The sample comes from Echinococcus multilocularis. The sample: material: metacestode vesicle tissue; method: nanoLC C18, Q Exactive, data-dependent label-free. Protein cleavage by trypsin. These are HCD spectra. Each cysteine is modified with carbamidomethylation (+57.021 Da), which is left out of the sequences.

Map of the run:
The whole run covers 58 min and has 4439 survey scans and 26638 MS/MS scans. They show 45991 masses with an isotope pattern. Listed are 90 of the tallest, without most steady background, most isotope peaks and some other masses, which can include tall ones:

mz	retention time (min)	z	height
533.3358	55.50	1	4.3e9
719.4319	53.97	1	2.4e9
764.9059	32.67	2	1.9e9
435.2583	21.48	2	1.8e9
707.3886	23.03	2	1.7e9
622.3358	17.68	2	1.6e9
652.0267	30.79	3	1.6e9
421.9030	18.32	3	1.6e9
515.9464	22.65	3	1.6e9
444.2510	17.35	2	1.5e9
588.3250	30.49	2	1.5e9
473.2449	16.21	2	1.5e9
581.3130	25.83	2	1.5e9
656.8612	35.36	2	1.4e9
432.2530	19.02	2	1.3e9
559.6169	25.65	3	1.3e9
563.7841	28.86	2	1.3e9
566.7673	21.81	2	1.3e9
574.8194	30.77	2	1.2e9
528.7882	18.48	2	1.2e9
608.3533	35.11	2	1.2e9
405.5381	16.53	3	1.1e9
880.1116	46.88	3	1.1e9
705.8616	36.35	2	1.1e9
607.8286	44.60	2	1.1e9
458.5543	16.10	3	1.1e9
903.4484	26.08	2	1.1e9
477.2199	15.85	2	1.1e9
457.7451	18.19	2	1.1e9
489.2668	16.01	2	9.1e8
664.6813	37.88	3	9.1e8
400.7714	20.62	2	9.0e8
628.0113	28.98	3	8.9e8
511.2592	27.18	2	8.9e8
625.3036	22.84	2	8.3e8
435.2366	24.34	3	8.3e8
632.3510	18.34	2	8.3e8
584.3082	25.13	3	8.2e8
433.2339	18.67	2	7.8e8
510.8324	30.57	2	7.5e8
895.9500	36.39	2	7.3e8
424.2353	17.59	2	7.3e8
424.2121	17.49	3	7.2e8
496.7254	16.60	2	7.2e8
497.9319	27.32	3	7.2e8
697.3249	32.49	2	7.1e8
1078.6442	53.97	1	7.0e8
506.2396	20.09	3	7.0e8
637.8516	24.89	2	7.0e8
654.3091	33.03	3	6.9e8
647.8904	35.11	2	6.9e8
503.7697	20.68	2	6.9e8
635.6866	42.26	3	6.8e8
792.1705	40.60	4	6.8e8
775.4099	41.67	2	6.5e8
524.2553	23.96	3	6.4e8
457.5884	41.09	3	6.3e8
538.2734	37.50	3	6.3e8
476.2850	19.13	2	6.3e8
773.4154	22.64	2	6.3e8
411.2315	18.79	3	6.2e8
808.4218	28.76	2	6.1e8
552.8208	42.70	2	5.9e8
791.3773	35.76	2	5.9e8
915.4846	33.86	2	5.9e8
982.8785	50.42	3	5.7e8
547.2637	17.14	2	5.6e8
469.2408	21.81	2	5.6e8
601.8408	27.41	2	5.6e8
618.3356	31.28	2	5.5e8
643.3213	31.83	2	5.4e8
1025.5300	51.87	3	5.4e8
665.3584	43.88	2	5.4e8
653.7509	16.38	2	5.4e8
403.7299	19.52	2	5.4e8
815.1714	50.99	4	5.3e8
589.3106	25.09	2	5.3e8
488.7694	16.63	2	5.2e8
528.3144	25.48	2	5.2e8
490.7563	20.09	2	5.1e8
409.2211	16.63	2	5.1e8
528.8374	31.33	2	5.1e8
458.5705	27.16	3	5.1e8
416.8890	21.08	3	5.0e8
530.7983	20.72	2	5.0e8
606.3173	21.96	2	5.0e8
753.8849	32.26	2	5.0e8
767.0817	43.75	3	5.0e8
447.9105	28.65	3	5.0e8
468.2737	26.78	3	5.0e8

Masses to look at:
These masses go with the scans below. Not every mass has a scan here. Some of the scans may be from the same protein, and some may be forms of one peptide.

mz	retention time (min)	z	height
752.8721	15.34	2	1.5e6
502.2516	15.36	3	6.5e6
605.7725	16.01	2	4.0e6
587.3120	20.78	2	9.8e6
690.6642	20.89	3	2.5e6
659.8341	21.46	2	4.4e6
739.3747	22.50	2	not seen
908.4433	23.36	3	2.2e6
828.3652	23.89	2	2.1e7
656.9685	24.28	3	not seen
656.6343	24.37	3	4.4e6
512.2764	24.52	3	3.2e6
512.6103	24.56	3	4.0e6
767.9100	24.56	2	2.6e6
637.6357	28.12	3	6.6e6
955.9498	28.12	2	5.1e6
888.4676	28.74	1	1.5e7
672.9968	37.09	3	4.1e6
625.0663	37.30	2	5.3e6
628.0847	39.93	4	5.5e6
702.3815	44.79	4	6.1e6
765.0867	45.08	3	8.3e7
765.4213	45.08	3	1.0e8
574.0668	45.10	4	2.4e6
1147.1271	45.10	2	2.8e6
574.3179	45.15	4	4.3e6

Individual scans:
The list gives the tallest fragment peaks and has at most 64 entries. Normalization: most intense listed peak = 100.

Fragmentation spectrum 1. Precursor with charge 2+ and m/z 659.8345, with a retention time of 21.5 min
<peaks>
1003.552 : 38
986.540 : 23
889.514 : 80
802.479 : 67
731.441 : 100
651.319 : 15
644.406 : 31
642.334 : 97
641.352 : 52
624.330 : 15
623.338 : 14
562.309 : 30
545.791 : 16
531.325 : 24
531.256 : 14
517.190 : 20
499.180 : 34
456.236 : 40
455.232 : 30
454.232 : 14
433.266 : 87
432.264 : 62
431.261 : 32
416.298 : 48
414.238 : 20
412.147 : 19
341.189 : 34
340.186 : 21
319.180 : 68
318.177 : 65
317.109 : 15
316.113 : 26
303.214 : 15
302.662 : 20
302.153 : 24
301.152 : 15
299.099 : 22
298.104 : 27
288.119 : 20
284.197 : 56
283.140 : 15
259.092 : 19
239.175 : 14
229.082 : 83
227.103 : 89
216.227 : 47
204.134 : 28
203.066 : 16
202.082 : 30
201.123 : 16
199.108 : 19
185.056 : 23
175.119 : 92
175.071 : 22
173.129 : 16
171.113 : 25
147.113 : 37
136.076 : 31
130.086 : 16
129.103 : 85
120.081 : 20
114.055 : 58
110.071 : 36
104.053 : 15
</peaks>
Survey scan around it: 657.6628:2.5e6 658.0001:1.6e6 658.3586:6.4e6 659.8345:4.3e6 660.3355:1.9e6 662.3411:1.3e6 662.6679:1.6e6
Top hit: unidentified

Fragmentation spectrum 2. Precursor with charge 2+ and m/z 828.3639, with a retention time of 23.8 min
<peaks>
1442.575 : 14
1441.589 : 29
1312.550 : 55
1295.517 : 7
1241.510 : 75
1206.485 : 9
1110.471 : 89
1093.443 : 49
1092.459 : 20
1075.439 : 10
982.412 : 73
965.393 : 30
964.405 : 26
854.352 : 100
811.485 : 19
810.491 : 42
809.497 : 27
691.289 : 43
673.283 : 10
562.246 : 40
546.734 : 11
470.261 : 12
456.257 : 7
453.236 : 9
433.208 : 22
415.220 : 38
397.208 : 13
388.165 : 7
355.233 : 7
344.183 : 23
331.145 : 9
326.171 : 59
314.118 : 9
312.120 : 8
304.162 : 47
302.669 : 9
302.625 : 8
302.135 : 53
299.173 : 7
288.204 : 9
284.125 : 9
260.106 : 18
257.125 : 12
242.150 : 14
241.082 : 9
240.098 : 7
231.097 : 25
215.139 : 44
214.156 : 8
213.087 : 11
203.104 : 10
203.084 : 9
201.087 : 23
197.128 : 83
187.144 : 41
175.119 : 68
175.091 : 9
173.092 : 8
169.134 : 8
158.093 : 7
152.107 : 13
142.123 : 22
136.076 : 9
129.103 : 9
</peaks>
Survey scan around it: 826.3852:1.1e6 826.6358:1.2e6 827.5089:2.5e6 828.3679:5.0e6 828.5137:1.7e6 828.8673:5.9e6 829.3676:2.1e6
Top hit: LTEAMQQYEEEER
Estimated confidence: 99%
Labelled peaks: 175.12 = y1; 304.16 = y2; 433.21 = y3; 562.25 = y4; 691.29 = y5; 854.35 = y6; 982.41 = y7; 1110.47 = y8; 1241.51 = y9; 1312.55 = y10; 1441.59 = y11; 215.14 = b2; 344.18 = b3; 415.22 = b4; 158.09 = y1-NH3; 673.28 = y5-H2O; 964.41 = y7-H2O; 965.39 = y7-NH3; 1092.46 = y8-H2O; 1093.44 = y8-NH3; 546.73 = y8-H2O²⁺; 1295.52 = y10-NH3; 197.13 = b2-H2O; 326.17 = b3-H2O; 397.21 = b4-H2O; 187.14 = a2; 173.09 = EA-CO internal; 175.09 = AM-CO internal; 201.09 = EA internal; 203.08 = AM internal; 203.10 = TE-CO internal; 213.09 = TE-H2O internal; 231.10 = TE internal; 257.13 = QQ internal; 260.11 = MQ internal; 284.13 = TEA-H2O internal; 302.14 = TEA internal; 331.15 = AMQ internal; 388.17 = MQQ internal; 136.08 = imm(Y)

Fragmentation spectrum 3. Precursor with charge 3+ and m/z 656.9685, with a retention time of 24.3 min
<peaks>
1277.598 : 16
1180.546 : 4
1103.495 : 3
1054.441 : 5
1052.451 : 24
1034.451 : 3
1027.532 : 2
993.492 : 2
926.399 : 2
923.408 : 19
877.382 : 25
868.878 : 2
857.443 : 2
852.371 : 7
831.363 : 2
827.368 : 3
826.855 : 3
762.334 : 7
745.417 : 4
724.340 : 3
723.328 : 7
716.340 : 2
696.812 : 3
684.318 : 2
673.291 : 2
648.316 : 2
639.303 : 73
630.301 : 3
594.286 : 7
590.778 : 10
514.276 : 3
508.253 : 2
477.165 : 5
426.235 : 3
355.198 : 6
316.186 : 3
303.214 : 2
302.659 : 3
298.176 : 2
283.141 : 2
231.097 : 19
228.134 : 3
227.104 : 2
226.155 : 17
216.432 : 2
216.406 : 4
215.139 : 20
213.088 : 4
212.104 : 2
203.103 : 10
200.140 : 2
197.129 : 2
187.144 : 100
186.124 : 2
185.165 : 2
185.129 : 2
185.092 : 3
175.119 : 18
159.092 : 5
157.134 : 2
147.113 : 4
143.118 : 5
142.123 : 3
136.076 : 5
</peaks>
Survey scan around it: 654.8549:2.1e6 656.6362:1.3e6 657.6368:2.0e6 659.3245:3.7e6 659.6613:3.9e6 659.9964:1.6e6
Top hit: TLTEMDPKEAEECMKR as its M+1 isotope
Estimated confidence: 99%
Labelled peaks: 175.12 = y1; 303.21 = y2; 594.29 = y4; 723.33 = y5; 852.37 = y6; 923.41 = y7; 1052.45 = y8; 1180.55 = y9; 590.78 = y9²⁺; 1277.60 = y10; 639.30 = y10²⁺; 696.81 = y11²⁺; 762.33 = y12²⁺; 826.86 = y13²⁺; 877.38 = y14²⁺; 215.14 = b2; 316.19 = b3; 630.30 = y10-H2O²⁺; 197.13 = b2-H2O; 298.18 = b3-H2O; 673.29 = b6-H2O; 187.14 = a2; 185.09 = DP-CO internal; 203.10 = TE-CO internal; 213.09 = DP internal; 226.16 = PK internal; 231.10 = TE internal; 355.20 = PKE internal; 426.24 = PKEA internal; 477.17 = TEMD internal; 684.32 = PKEAEE internal

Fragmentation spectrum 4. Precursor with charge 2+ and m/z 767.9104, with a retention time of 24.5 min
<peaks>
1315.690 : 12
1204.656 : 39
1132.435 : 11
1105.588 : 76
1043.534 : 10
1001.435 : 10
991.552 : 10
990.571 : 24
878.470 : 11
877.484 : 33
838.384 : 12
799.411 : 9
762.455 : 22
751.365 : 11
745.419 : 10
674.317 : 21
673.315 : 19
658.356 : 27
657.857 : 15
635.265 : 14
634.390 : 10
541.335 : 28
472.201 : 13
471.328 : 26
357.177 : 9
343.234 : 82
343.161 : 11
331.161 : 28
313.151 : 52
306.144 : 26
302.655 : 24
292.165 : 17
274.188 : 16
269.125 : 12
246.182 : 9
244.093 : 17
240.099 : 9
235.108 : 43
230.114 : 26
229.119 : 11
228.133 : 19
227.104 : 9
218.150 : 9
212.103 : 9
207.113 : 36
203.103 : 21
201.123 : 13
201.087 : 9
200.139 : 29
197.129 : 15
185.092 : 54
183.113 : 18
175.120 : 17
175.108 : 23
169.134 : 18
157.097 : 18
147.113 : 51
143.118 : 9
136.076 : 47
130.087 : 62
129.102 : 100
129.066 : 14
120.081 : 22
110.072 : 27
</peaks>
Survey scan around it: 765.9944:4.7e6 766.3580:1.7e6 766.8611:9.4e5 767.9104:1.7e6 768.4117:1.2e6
Top hit: TTQVDLDQYKPVK
Estimated confidence: 99%
Labelled peaks: 147.11 = y1; 246.18 = y2; 343.23 = y3; 471.33 = y4; 634.39 = y5; 762.46 = y6; 877.48 = y7; 990.57 = y8; 1105.59 = y9; 1204.66 = y10; 203.10 = b2; 331.16 = b3; 129.10 = y1-H2O; 130.09 = y1-NH3; 745.42 = y6-NH3; 1315.69 = y11-NH3; 657.86 = y11-H2O²⁺; 185.09 = b2-H2O; 313.15 = b3-H2O; 175.11 = a2; 169.13 = PV-CO internal; 197.13 = PV internal; 200.14 = QV-CO internal; 201.12 = DL-CO internal; 212.10 = TQ-H2O internal; 228.13 = QV internal; 229.12 = DL internal; 230.11 = TQ internal; 244.09 = DQ internal; 292.17 = YK internal; 343.16 = QVD internal; 357.18 = LDQ internal; 472.20 = DLDQ internal; 136.08 = imm(Y)

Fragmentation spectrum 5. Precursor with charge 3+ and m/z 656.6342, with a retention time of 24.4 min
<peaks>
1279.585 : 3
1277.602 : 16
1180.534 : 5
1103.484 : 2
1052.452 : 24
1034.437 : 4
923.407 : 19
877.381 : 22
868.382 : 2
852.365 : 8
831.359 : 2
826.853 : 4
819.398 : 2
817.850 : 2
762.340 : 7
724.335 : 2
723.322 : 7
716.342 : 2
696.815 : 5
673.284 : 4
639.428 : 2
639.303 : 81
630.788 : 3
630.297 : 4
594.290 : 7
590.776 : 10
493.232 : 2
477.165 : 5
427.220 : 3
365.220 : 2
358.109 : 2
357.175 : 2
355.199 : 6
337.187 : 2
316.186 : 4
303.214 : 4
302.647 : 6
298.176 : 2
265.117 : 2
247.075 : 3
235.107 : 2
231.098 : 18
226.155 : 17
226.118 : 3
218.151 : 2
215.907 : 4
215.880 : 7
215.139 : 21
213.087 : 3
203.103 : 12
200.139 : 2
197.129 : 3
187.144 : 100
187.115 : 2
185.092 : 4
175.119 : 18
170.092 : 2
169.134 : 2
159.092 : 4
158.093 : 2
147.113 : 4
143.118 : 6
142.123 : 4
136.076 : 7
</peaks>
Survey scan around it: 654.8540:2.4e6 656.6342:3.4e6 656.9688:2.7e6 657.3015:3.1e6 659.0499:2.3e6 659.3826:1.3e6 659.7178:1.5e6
Top hit: TLTEMDPKEAEECMKR
Estimated confidence: 99%
Labelled peaks: 175.12 = y1; 303.21 = y2; 594.29 = y4; 723.32 = y5; 852.37 = y6; 923.41 = y7; 1052.45 = y8; 1180.53 = y9; 590.78 = y9²⁺; 1277.60 = y10; 639.30 = y10²⁺; 696.82 = y11²⁺; 762.34 = y12²⁺; 826.85 = y13²⁺; 877.38 = y14²⁺; 215.14 = b2; 316.19 = b3; 158.09 = y1-NH3; 1034.44 = y8-H2O; 630.30 = y10-H2O²⁺; 630.79 = y10-NH3²⁺; 817.85 = y13-H2O²⁺; 868.38 = y14-H2O²⁺; 197.13 = b2-H2O; 298.18 = b3-H2O; 427.22 = b4-H2O; 673.28 = b6-H2O; 187.14 = a2; 185.09 = DP-CO internal; 203.10 = TE-CO internal; 213.09 = DP internal; 226.16 = PK internal; 231.10 = TE internal; 247.08 = MD internal; 337.19 = PKE-H2O internal; 355.20 = PKE internal; 477.17 = TEMD internal

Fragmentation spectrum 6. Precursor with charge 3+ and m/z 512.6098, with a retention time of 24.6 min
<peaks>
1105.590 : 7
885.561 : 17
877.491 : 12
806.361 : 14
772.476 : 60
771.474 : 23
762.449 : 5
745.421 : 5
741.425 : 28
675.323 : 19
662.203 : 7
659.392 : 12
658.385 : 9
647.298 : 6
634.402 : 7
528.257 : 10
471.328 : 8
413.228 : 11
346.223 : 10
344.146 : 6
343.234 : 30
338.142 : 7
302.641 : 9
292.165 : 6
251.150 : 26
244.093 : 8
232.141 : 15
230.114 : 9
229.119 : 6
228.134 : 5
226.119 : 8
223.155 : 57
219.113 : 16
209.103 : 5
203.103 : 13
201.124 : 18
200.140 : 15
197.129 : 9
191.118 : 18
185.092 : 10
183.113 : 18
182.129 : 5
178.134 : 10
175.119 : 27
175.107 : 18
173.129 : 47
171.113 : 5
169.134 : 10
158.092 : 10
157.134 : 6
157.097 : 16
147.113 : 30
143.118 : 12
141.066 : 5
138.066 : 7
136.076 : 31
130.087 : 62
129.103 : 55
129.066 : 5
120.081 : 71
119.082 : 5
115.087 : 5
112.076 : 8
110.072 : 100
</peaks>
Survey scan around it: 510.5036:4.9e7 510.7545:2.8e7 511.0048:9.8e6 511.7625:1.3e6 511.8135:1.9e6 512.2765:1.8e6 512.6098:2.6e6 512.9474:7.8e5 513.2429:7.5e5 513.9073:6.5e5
Top hit: TTQVDLDQYKPVK as its M+1 isotope
Estimated confidence: 99%
Labelled peaks: 147.11 = y1; 343.23 = y3; 471.33 = y4; 762.45 = y6; 1105.59 = y9; 203.10 = b2; 129.10 = y1-H2O; 130.09 = y1-NH3; 745.42 = y6-NH3; 185.09 = b2-H2O; 175.11 = a2; 344.15 = DLD internal; 136.08 = imm(Y)

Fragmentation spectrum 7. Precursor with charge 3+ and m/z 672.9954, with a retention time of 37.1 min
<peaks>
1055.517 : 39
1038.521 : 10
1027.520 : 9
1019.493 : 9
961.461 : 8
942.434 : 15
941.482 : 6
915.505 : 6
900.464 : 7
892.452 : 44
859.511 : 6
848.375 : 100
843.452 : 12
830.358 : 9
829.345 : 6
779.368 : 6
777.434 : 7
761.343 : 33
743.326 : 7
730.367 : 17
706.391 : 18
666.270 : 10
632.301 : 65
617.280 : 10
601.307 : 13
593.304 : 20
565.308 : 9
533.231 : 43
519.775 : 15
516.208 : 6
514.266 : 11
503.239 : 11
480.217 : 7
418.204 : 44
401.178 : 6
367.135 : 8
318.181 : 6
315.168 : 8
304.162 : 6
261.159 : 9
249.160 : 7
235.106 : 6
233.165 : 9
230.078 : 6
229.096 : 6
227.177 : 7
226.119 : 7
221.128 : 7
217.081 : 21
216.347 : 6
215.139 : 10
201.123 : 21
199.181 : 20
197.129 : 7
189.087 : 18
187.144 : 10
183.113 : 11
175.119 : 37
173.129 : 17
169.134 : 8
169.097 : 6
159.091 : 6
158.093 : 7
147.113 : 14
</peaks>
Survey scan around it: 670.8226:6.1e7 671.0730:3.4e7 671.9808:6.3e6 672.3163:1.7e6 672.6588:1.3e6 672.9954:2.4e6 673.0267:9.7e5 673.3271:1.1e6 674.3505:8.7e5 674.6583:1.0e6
Top hit: LLNDHIADYLSEVDNER as its M+1 isotope
Estimated confidence: 99%
Labelled peaks: 175.12 = y1; 304.16 = y2; 418.20 = y3; 533.23 = y4; 632.30 = y5; 761.34 = y6; 848.38 = y7; 961.46 = y8; 227.18 = b2; 593.30 = b5; 706.39 = b6; 892.45 = b8; 1055.52 = b9; 158.09 = y1-NH3; 401.18 = y3-NH3; 516.21 = y4-NH3; 743.33 = y6-H2O; 830.36 = y7-H2O; 199.18 = a2; 565.31 = a5; 1027.52 = a9; 173.13 = LS-CO internal; 183.11 = LS-H2O internal; 189.09 = SE-CO internal; 201.12 = LS internal; 217.08 = SE internal; 230.08 = ND internal; 367.14 = NDH internal; 480.22 = LNDH internal

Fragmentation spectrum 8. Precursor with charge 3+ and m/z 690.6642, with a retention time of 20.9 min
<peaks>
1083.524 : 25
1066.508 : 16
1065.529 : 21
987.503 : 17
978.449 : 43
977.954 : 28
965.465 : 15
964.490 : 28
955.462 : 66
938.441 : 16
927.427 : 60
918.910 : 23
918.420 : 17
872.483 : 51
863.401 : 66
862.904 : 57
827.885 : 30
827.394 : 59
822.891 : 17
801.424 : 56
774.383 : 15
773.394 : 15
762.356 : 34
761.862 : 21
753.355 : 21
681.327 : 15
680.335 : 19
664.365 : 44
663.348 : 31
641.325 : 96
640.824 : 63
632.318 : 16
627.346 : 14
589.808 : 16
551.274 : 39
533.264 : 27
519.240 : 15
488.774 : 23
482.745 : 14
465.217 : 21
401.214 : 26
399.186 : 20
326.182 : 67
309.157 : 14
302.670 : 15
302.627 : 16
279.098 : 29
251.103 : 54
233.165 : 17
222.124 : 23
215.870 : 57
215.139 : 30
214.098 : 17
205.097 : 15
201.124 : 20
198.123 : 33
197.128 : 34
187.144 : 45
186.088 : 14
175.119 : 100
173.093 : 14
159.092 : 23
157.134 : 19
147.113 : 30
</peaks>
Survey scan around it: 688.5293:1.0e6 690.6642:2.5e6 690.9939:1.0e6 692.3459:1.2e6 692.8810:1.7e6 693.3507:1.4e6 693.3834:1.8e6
Top hit: LTEAMQQYEEEERQKR as its M+2 isotope
Estimated confidence: 90%
Labelled peaks: 175.12 = y1; 761.86 = y11²⁺; 827.39 = y12²⁺; 862.90 = y13²⁺; 927.43 = y14²⁺; 977.95 = y15²⁺; 215.14 = b2; 753.36 = y11-NH3²⁺; 918.42 = y14-H2O²⁺; 918.91 = y14-NH3²⁺; 197.13 = b2-H2O; 187.14 = a2; 762.36 = y11²⁺ M+1; 863.40 = y13²⁺ M+1; 978.45 = y15²⁺ M+1

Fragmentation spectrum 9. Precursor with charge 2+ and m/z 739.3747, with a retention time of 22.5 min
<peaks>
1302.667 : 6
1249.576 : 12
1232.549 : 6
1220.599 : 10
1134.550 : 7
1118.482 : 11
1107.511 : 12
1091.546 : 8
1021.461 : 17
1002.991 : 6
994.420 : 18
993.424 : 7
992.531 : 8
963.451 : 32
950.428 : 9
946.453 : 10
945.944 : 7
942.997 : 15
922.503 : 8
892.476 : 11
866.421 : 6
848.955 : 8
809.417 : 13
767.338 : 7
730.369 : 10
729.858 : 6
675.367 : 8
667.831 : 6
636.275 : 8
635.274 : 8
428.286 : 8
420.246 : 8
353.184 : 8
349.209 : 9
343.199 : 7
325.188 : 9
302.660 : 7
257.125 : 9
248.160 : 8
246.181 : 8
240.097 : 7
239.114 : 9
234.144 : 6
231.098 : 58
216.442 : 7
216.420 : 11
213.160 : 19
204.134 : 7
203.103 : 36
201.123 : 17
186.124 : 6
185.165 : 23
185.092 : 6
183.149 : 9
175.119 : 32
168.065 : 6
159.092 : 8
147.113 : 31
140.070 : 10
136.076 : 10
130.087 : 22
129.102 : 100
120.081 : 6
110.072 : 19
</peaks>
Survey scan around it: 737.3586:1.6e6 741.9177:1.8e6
Top hit: KVDIACDSNDLVK as its M+1 isotope
Estimated confidence: 99%
Labelled peaks: 147.11 = y1; 246.18 = y2; 675.37 = y6; 950.43 = y8; 1021.46 = y9; 1134.55 = y10; 1249.58 = y11; 343.20 = b3; 1118.48 = b10; 129.10 = y1-H2O; 130.09 = y1-NH3; 1232.55 = y11-NH3; 325.19 = b3-H2O; 729.86 = prec-H2O²⁺; 730.37 = prec-NH3²⁺

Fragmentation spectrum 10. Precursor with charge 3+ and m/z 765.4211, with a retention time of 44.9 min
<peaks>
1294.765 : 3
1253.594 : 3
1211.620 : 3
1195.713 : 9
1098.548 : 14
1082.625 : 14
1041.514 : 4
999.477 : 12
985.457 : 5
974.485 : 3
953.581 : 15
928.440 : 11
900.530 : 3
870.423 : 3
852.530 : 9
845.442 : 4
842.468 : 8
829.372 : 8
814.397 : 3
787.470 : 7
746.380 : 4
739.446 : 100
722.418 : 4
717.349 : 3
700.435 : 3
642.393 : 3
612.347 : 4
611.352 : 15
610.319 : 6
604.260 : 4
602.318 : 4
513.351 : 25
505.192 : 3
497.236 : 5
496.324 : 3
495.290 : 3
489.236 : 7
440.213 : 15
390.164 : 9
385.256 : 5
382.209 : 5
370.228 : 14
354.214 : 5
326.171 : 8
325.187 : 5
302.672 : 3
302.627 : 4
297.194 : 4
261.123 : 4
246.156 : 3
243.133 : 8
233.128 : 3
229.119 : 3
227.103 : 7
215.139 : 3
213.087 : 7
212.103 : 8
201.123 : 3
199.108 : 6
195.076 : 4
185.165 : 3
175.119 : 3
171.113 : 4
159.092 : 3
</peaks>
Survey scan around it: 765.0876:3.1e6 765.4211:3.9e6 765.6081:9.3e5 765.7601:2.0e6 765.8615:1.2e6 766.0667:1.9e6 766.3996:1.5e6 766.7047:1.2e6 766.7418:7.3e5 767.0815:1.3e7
Top hit: LGPGGLDPYEVIETLPEPLRK as its M+1 isotope
Estimated confidence: 99%
Labelled peaks: 513.35 = y4; 642.39 = y5; 739.45 = y6; 370.23 = y6²⁺; 852.53 = y7; 953.58 = y8; 1082.63 = y9; 1195.71 = y10; 1294.77 = y11; 842.47 = y14²⁺; 171.11 = b2; 325.19 = b4; 382.21 = b5; 495.29 = b6; 610.32 = b7; 999.48 = b10; 1098.55 = b11; 1211.62 = b12; 496.32 = y4-NH3; 722.42 = y6-NH3; 297.19 = a4; 354.21 = a5; 199.11 = PE-CO internal; 201.12 = LD-CO internal; 212.10 = GPG internal; 213.09 = DP internal; 215.14 = TL internal; 227.10 = PE internal; 229.12 = LD internal; 233.13 = PY-CO internal; 243.13 = IE internal; 261.12 = PY internal; 326.17 = LDP internal; 390.16 = PYE internal; 440.21 = PGGLD internal; 489.24 = LDPY internal; 505.19 = DPYE internal; 602.32 = PYEVI internal

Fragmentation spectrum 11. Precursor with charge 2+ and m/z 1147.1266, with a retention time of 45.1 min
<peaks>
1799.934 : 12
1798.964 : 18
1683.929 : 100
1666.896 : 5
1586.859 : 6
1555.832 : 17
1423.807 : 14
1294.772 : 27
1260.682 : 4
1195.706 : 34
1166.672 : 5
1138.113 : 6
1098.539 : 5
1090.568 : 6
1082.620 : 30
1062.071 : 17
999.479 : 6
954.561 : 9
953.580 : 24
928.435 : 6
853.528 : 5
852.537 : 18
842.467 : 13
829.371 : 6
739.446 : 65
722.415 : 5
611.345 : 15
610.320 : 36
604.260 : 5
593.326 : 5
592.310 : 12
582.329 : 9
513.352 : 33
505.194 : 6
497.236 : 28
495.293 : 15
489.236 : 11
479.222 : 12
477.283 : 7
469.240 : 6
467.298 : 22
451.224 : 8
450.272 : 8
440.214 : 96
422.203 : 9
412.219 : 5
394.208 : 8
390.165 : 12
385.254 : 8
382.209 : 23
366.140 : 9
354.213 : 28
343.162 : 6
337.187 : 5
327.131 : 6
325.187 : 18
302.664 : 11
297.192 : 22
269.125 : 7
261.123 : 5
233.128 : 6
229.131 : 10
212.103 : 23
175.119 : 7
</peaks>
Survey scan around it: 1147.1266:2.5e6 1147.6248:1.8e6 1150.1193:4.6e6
Top hit: LGPGGLDPYEVIETLPEPLRK
Estimated confidence: 99%
Labelled peaks: 513.35 = y4; 739.45 = y6; 852.54 = y7; 953.58 = y8; 1082.62 = y9; 1195.71 = y10; 1294.77 = y11; 1423.81 = y12; 1683.93 = y14; 842.47 = y14²⁺; 1798.96 = y15; 1062.07 = y19²⁺; 325.19 = b4; 382.21 = b5; 495.29 = b6; 610.32 = b7; 999.48 = b10; 1098.54 = b11; 722.42 = y6-NH3; 1666.90 = y14-NH3; 477.28 = b6-H2O; 592.31 = b7-H2O; 297.19 = a4; 354.21 = a5; 467.30 = a6; 582.33 = a7; 1138.11 = prec-H2O²⁺; 212.10 = GPG internal; 233.13 = PY-CO internal; 261.12 = PY internal; 269.13 = GPGG internal; 343.16 = GGLD internal; 390.17 = PYE internal; 440.21 = PGGLD internal; 489.24 = LDPY internal; 505.19 = DPYE internal

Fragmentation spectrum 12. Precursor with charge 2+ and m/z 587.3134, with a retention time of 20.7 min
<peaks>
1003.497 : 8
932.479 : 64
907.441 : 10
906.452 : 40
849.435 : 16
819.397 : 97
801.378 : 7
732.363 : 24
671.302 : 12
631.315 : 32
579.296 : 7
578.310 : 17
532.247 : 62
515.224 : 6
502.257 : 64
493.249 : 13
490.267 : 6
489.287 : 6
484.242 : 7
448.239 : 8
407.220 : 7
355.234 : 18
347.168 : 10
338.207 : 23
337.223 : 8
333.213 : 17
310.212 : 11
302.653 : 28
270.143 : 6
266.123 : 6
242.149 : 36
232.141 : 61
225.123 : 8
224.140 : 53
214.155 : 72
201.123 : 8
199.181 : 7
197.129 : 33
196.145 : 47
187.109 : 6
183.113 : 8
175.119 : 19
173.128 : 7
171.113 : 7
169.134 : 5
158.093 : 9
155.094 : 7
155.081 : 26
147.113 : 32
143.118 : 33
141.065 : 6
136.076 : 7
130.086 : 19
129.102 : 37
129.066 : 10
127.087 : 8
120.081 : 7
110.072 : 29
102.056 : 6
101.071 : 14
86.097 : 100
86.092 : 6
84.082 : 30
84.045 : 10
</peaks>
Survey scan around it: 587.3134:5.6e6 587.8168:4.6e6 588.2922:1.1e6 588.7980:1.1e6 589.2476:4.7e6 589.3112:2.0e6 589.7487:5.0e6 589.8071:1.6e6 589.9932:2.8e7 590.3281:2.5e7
Top hit: QLISTVGQDGR
Estimated confidence: 99%
Labelled peaks: 175.12 = y1; 232.14 = y2; 347.17 = y3; 532.25 = y5; 631.32 = y6; 732.36 = y7; 819.40 = y8; 932.48 = y9; 242.15 = b2; 355.23 = b3; 158.09 = y1-NH3; 515.22 = y5-NH3; 801.38 = y8-H2O; 224.14 = b2-H2O; 225.12 = b2-NH3; 337.22 = b3-H2O; 338.21 = b3-NH3; 101.07 = a1; 214.16 = a2; 578.31 = prec-H2O²⁺; 173.13 = IS-CO internal; 183.11 = IS-H2O internal; 201.12 = IS internal; 84.05 = imm(Q-NH3); 86.10 = imm(L/I)

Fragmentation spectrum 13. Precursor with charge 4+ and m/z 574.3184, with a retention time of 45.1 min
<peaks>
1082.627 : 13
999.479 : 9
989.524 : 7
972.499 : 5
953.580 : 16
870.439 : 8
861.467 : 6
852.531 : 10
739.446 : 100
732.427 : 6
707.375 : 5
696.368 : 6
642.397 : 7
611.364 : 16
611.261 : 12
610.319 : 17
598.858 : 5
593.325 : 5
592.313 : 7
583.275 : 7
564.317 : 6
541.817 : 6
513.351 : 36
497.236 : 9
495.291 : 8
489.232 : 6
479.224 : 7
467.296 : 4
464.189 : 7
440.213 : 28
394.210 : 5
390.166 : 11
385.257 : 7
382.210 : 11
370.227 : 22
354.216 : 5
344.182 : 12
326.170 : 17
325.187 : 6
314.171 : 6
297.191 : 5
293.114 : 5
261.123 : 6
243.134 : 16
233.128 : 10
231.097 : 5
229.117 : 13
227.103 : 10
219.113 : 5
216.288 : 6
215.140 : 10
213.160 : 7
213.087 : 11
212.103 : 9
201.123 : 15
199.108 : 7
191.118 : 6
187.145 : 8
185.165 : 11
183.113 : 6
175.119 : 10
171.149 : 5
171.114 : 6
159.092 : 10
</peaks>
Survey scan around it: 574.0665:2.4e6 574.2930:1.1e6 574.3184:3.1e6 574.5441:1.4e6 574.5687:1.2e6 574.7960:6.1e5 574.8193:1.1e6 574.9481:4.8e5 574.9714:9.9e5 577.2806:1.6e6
Top hit: LGPGGLDPYEVIETLPEPLRK as its M+1 isotope
Estimated confidence: 99%
Labelled peaks: 513.35 = y4; 642.40 = y5; 739.45 = y6; 370.23 = y6²⁺; 852.53 = y7; 953.58 = y8; 1082.63 = y9; 541.82 = y9²⁺; 171.11 = b2; 325.19 = b4; 382.21 = b5; 495.29 = b6; 610.32 = b7; 707.38 = b8; 870.44 = b9; 999.48 = b10; 592.31 = b7-H2O; 297.19 = a4; 354.22 = a5; 467.30 = a6; 185.17 = VI-CO internal; 187.15 = TL-CO internal; 199.11 = PE-CO internal; 201.12 = LD-CO internal; 212.10 = GPG internal; 213.09 = DP internal; 213.16 = VI internal; 215.14 = TL internal; 227.10 = PE internal; 229.12 = LD internal; 231.10 = ET internal; 233.13 = PY-CO internal; 243.13 = IE internal; 261.12 = PY internal; 293.11 = YE internal; 326.17 = LDP internal; 344.18 = IET internal; 390.17 = PYE internal; 440.21 = PGGLD internal; 489.23 = LDPY internal

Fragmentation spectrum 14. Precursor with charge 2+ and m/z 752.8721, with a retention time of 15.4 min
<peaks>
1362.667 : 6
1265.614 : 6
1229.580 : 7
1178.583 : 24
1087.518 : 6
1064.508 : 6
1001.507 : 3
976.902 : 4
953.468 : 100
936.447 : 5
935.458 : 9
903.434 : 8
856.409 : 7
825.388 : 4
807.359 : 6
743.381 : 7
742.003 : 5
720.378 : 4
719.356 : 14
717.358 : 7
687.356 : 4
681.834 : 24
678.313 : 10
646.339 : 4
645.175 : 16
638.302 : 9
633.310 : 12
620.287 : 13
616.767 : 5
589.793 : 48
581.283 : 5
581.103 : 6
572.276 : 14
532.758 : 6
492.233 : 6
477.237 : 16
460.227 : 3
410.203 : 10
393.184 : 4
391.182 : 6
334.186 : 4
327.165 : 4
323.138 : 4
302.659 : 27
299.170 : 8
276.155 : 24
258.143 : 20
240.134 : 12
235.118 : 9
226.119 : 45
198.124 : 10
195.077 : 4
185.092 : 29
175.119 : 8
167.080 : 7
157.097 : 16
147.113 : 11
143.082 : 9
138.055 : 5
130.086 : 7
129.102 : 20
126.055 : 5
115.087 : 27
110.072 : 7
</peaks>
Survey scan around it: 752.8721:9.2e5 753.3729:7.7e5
Top hit: AAPSPQPHVQTDEK
Estimated confidence: 99%
Labelled peaks: 147.11 = y1; 276.16 = y2; 391.18 = y3; 492.23 = y4; 620.29 = y5; 719.36 = y6; 856.41 = y7; 953.47 = y8; 477.24 = y8²⁺; 1178.58 = y10; 589.79 = y10²⁺; 1265.61 = y11; 633.31 = y11²⁺; 1362.67 = y12; 681.83 = y12²⁺; 717.36 = y13²⁺; 143.08 = b2; 240.13 = b3; 327.17 = b4; 1229.58 = b12; 129.10 = y1-H2O; 130.09 = y1-NH3; 258.14 = y2-H2O; 935.46 = y8-H2O; 936.45 = y8-NH3; 1064.51 = y9-NH3; 532.76 = y9-NH3²⁺; 581.28 = y10-NH3²⁺; 115.09 = a2; 299.17 = a4; 157.10 = PS-CO internal; 167.08 = PS-H2O internal; 185.09 = PS internal; 198.12 = PQ-CO internal; 226.12 = PQ internal; 235.12 = PH internal; 334.19 = PHV internal; 410.20 = PSPQ internal; 460.23 = PQPH internal; 687.36 = PQPHVQ internal; 110.07 = imm(H)

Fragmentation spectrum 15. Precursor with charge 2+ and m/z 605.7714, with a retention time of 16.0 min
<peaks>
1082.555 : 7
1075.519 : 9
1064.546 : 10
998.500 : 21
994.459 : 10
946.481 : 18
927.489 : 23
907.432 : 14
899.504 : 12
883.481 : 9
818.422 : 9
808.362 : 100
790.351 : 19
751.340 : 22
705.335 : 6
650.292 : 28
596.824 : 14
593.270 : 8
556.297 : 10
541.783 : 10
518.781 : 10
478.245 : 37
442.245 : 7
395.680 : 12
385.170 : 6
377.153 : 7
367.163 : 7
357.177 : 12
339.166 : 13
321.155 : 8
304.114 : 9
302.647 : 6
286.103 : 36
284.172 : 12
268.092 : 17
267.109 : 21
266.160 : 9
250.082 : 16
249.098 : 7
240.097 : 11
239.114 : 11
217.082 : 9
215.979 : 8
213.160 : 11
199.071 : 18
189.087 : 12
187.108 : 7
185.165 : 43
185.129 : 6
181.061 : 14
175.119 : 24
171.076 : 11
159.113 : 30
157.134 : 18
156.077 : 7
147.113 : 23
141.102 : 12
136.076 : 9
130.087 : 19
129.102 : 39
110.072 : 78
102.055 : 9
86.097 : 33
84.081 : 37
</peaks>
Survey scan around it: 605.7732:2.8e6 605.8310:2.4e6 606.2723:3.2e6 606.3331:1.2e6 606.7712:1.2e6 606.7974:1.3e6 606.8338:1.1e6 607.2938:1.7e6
Top hit: ESSVGTGDTMAR
Estimated confidence: 99%
Labelled peaks: 175.12 = y1; 478.25 = y4; 593.27 = y5; 650.29 = y6; 751.34 = y7; 808.36 = y8; 907.43 = y9; 994.46 = y10; 217.08 = b2; 304.11 = b3; 790.35 = y8-H2O; 395.68 = y8-H2O²⁺; 199.07 = b2-H2O; 286.10 = b3-H2O; 385.17 = b4-H2O; 102.06 = a1; 189.09 = a2
Probable second peptide in the scan: VLDSLRNEHK, charge 2, m/z 605.83; its peaks: 147.11 = y1; 213.16 = b2; 284.17 = y2; 883.48 = y7; 927.49 = b8; 998.50 = y8; 1064.55 = b9

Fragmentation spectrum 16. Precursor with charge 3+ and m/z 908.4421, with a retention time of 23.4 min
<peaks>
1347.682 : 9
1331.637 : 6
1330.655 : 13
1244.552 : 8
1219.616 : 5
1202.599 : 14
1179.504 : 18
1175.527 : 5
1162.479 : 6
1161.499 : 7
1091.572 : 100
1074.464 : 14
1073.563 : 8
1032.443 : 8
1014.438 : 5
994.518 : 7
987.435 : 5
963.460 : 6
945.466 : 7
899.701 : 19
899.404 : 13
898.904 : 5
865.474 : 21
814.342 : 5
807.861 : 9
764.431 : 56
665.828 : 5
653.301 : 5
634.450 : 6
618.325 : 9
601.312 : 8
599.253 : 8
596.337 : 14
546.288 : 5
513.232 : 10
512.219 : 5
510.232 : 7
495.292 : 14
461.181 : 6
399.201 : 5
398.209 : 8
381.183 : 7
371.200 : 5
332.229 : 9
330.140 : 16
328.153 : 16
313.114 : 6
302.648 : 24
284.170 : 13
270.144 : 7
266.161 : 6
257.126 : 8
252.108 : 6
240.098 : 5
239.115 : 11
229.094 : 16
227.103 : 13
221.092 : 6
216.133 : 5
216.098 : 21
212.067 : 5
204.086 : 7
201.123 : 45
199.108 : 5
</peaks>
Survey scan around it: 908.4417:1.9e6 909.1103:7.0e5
Top hit: SITNNMSTQANNVQQPETPATYGKK as its M+1 isotope
Estimated confidence: 85%
Labelled peaks: 332.23 = y3; 495.29 = y4; 596.34 = y5; 764.43 = y7; 865.47 = y8; 994.52 = y9; 1091.57 = y10; 546.29 = y10²⁺; 1219.62 = y11; 1347.68 = y12; 201.12 = b2; 1073.56 = y10-H2O; 1202.60 = y11-NH3; 601.31 = y11-H2O²⁺; 1330.66 = y12-NH3; 665.83 = y12-NH3²⁺; 398.21 = b4-H2O; 513.23 = b5-NH3; 199.11 = TP internal; 216.10 = TN internal; 221.09 = YG internal; 227.10 = PE internal; 229.09 = NN internal; 257.13 = QQ internal; 270.14 = TPA internal; 330.14 = TNN internal; 399.20 = ANNV internal; 461.18 = TNNM internal; 618.33 = PATYGK internal

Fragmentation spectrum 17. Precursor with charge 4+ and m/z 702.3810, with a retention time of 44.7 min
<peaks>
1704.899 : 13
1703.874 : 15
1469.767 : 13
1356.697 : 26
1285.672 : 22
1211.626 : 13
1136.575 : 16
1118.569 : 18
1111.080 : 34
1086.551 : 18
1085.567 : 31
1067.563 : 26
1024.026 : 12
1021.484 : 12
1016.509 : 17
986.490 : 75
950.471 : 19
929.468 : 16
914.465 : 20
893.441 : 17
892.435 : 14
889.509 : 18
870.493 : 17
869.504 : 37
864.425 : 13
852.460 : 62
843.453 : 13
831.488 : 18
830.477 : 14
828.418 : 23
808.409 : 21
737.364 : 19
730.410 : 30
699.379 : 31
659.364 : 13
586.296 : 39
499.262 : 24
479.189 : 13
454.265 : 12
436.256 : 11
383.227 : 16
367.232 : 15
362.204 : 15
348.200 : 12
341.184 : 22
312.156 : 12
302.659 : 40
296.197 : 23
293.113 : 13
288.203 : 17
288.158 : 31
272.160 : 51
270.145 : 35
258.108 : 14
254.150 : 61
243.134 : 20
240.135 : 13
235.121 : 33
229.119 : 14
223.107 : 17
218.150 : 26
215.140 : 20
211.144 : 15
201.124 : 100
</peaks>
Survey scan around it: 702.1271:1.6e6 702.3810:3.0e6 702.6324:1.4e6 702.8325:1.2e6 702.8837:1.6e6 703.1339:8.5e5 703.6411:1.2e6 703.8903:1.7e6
Top hit: IASLSLSSTELPHLASIVGTELSHNTK as its M+1 isotope
Estimated confidence: 99%
Labelled peaks: 362.20 = y3; 499.26 = y4; 586.30 = y5; 699.38 = y6; 828.42 = y7; 929.47 = y8; 986.49 = y9; 1085.57 = y10; 1285.67 = y12; 1356.70 = y13; 852.46 = y16²⁺; 1024.03 = y19²⁺; 1067.56 = y20²⁺; 1111.08 = y21²⁺; 272.16 = b3; 341.18 = y6-H2O²⁺; 843.45 = y16-H2O²⁺; 254.15 = b3-H2O; 367.23 = b4-H2O; 454.27 = b5-H2O; 201.12 = SL internal; 211.14 = LP internal; 215.14 = EL-CO internal; 243.13 = EL internal; 348.20 = LPH internal

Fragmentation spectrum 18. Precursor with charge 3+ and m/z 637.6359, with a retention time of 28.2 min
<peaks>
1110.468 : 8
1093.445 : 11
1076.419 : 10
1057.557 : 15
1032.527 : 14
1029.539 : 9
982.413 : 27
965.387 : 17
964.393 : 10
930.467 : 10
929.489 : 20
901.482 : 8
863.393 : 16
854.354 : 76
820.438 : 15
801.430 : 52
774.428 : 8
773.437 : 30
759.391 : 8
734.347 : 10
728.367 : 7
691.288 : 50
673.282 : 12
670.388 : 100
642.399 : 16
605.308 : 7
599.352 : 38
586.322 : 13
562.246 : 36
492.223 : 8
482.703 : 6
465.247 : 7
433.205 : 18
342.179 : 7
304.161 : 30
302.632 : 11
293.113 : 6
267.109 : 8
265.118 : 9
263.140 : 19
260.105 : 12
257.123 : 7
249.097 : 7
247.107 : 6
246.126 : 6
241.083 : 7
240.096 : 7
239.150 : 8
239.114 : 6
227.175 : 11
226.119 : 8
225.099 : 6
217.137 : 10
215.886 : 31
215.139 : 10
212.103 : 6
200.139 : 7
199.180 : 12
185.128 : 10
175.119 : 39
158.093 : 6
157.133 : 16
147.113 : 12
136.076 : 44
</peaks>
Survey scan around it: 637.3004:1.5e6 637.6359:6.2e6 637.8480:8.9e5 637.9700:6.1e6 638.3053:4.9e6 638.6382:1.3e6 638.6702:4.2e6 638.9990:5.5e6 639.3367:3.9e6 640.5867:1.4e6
Compared with scan 2, the neutral mass is about 255.17 Da heavier. Shared peaks include that scan's y1, y2, y3, y4, y5, y6, y7 and y8. Moved by the same mass: scan 2's b3 to 599.35 (b5 here), b4 to 670.39 (b6 here).
Top hit: VRLTEAMQQYEEEER
Estimated confidence: 99%
Labelled peaks: 175.12 = y1; 304.16 = y2; 433.21 = y3; 562.25 = y4; 691.29 = y5; 854.35 = y6; 982.41 = y7; 1110.47 = y8; 599.35 = b5; 670.39 = b6; 801.43 = b7; 929.49 = b8; 465.25 = b8²⁺; 1057.56 = b9; 158.09 = y1-NH3; 673.28 = y5-H2O; 964.39 = y7-H2O; 965.39 = y7-NH3; 482.70 = y7-H2O²⁺; 1093.45 = y8-NH3; 239.15 = b2-NH3; 773.44 = a7; 215.14 = LT internal; 257.12 = QQ internal; 260.11 = MQ internal; 265.12 = YE-CO internal; 293.11 = YE internal; 136.08 = imm(Y)

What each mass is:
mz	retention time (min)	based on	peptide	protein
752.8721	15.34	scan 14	AAPSPQPHVQTDEK	Expressed conserved protein (A0A068Y8B9)
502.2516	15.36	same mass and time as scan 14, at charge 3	AAPSPQPHVQTDEK	Expressed conserved protein (A0A068Y8B9)
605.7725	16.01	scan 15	ESSVGTGDTMAR	Expressed conserved protein (A0A068Y8B9)
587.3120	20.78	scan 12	QLISTVGQDGR	Expressed conserved protein (A0A068Y8B9)
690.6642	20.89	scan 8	LTEAMQQYEEEERQKR as its M+2 isotope	Hsp90 chaperone protein kinase-targeting subunit (A0A068YH70)
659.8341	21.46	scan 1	unknown	-
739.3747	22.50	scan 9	KVDIACDSNDLVK as its M+1 isotope	Expressed conserved protein (A0A068Y8B9)
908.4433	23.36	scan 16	SITNNMSTQANNVQQPETPATYGKK as its M+1 isotope	Expressed conserved protein (A0A068Y8B9)
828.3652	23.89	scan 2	LTEAMQQYEEEER	Hsp90 chaperone protein kinase-targeting subunit (A0A068YH70)
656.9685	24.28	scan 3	TLTEMDPKEAEECMKR as its M+1 isotope	Hsp90 chaperone protein kinase-targeting subunit (A0A068YH70)
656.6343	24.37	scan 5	TLTEMDPKEAEECMKR	Hsp90 chaperone protein kinase-targeting subunit (A0A068YH70)
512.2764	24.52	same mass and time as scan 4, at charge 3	TTQVDLDQYKPVK	Expressed conserved protein (A0A068Y8B9)
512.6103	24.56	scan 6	TTQVDLDQYKPVK as its M+1 isotope	Expressed conserved protein (A0A068Y8B9)
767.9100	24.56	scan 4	TTQVDLDQYKPVK	Expressed conserved protein (A0A068Y8B9)
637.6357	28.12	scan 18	VRLTEAMQQYEEEER	Hsp90 chaperone protein kinase-targeting subunit (A0A068YH70)
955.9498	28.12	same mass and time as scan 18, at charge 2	VRLTEAMQQYEEEER	Hsp90 chaperone protein kinase-targeting subunit (A0A068YH70)
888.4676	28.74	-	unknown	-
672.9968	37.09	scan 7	LLNDHIADYLSEVDNER as its M+1 isotope	Expressed conserved protein (A0A068Y8B9)
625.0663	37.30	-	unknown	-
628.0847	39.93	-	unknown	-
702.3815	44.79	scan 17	IASLSLSSTELPHLASIVGTELSHNTK as its M+1 isotope	Expressed conserved protein (A0A068Y8B9)
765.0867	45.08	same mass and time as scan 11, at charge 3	LGPGGLDPYEVIETLPEPLRK	Hsp90 chaperone protein kinase-targeting subunit (A0A068YH70)
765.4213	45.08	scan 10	LGPGGLDPYEVIETLPEPLRK as its M+1 isotope	Hsp90 chaperone protein kinase-targeting subunit (A0A068YH70)
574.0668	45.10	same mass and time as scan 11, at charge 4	LGPGGLDPYEVIETLPEPLRK	Hsp90 chaperone protein kinase-targeting subunit (A0A068YH70)
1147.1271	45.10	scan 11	LGPGGLDPYEVIETLPEPLRK	Hsp90 chaperone protein kinase-targeting subunit (A0A068YH70)
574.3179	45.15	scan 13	LGPGGLDPYEVIETLPEPLRK as its M+1 isotope	Hsp90 chaperone protein kinase-targeting subunit (A0A068YH70)

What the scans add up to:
- Scans 2, 3, 5, 8, 10, 11, 13 and 18: 5 peptides of Hsp90 chaperone protein kinase-targeting subunit (EmuJ_000920400, A0A068YH70). These scans cover residues 274-312 and 325-340 of its 398 residues.
- Scans 4, 6, 7, 9, 12, 14, 15, 16 and 17: 8 peptides of Expressed conserved protein (EmuJ_000701500, A0A068Y8B9). These scans cover residues 55-81, 364-374, 433-449, 1339-1351, 1836-1849, 2245-2269, 2632-2644 and 3124-3135 of its 3195 residues.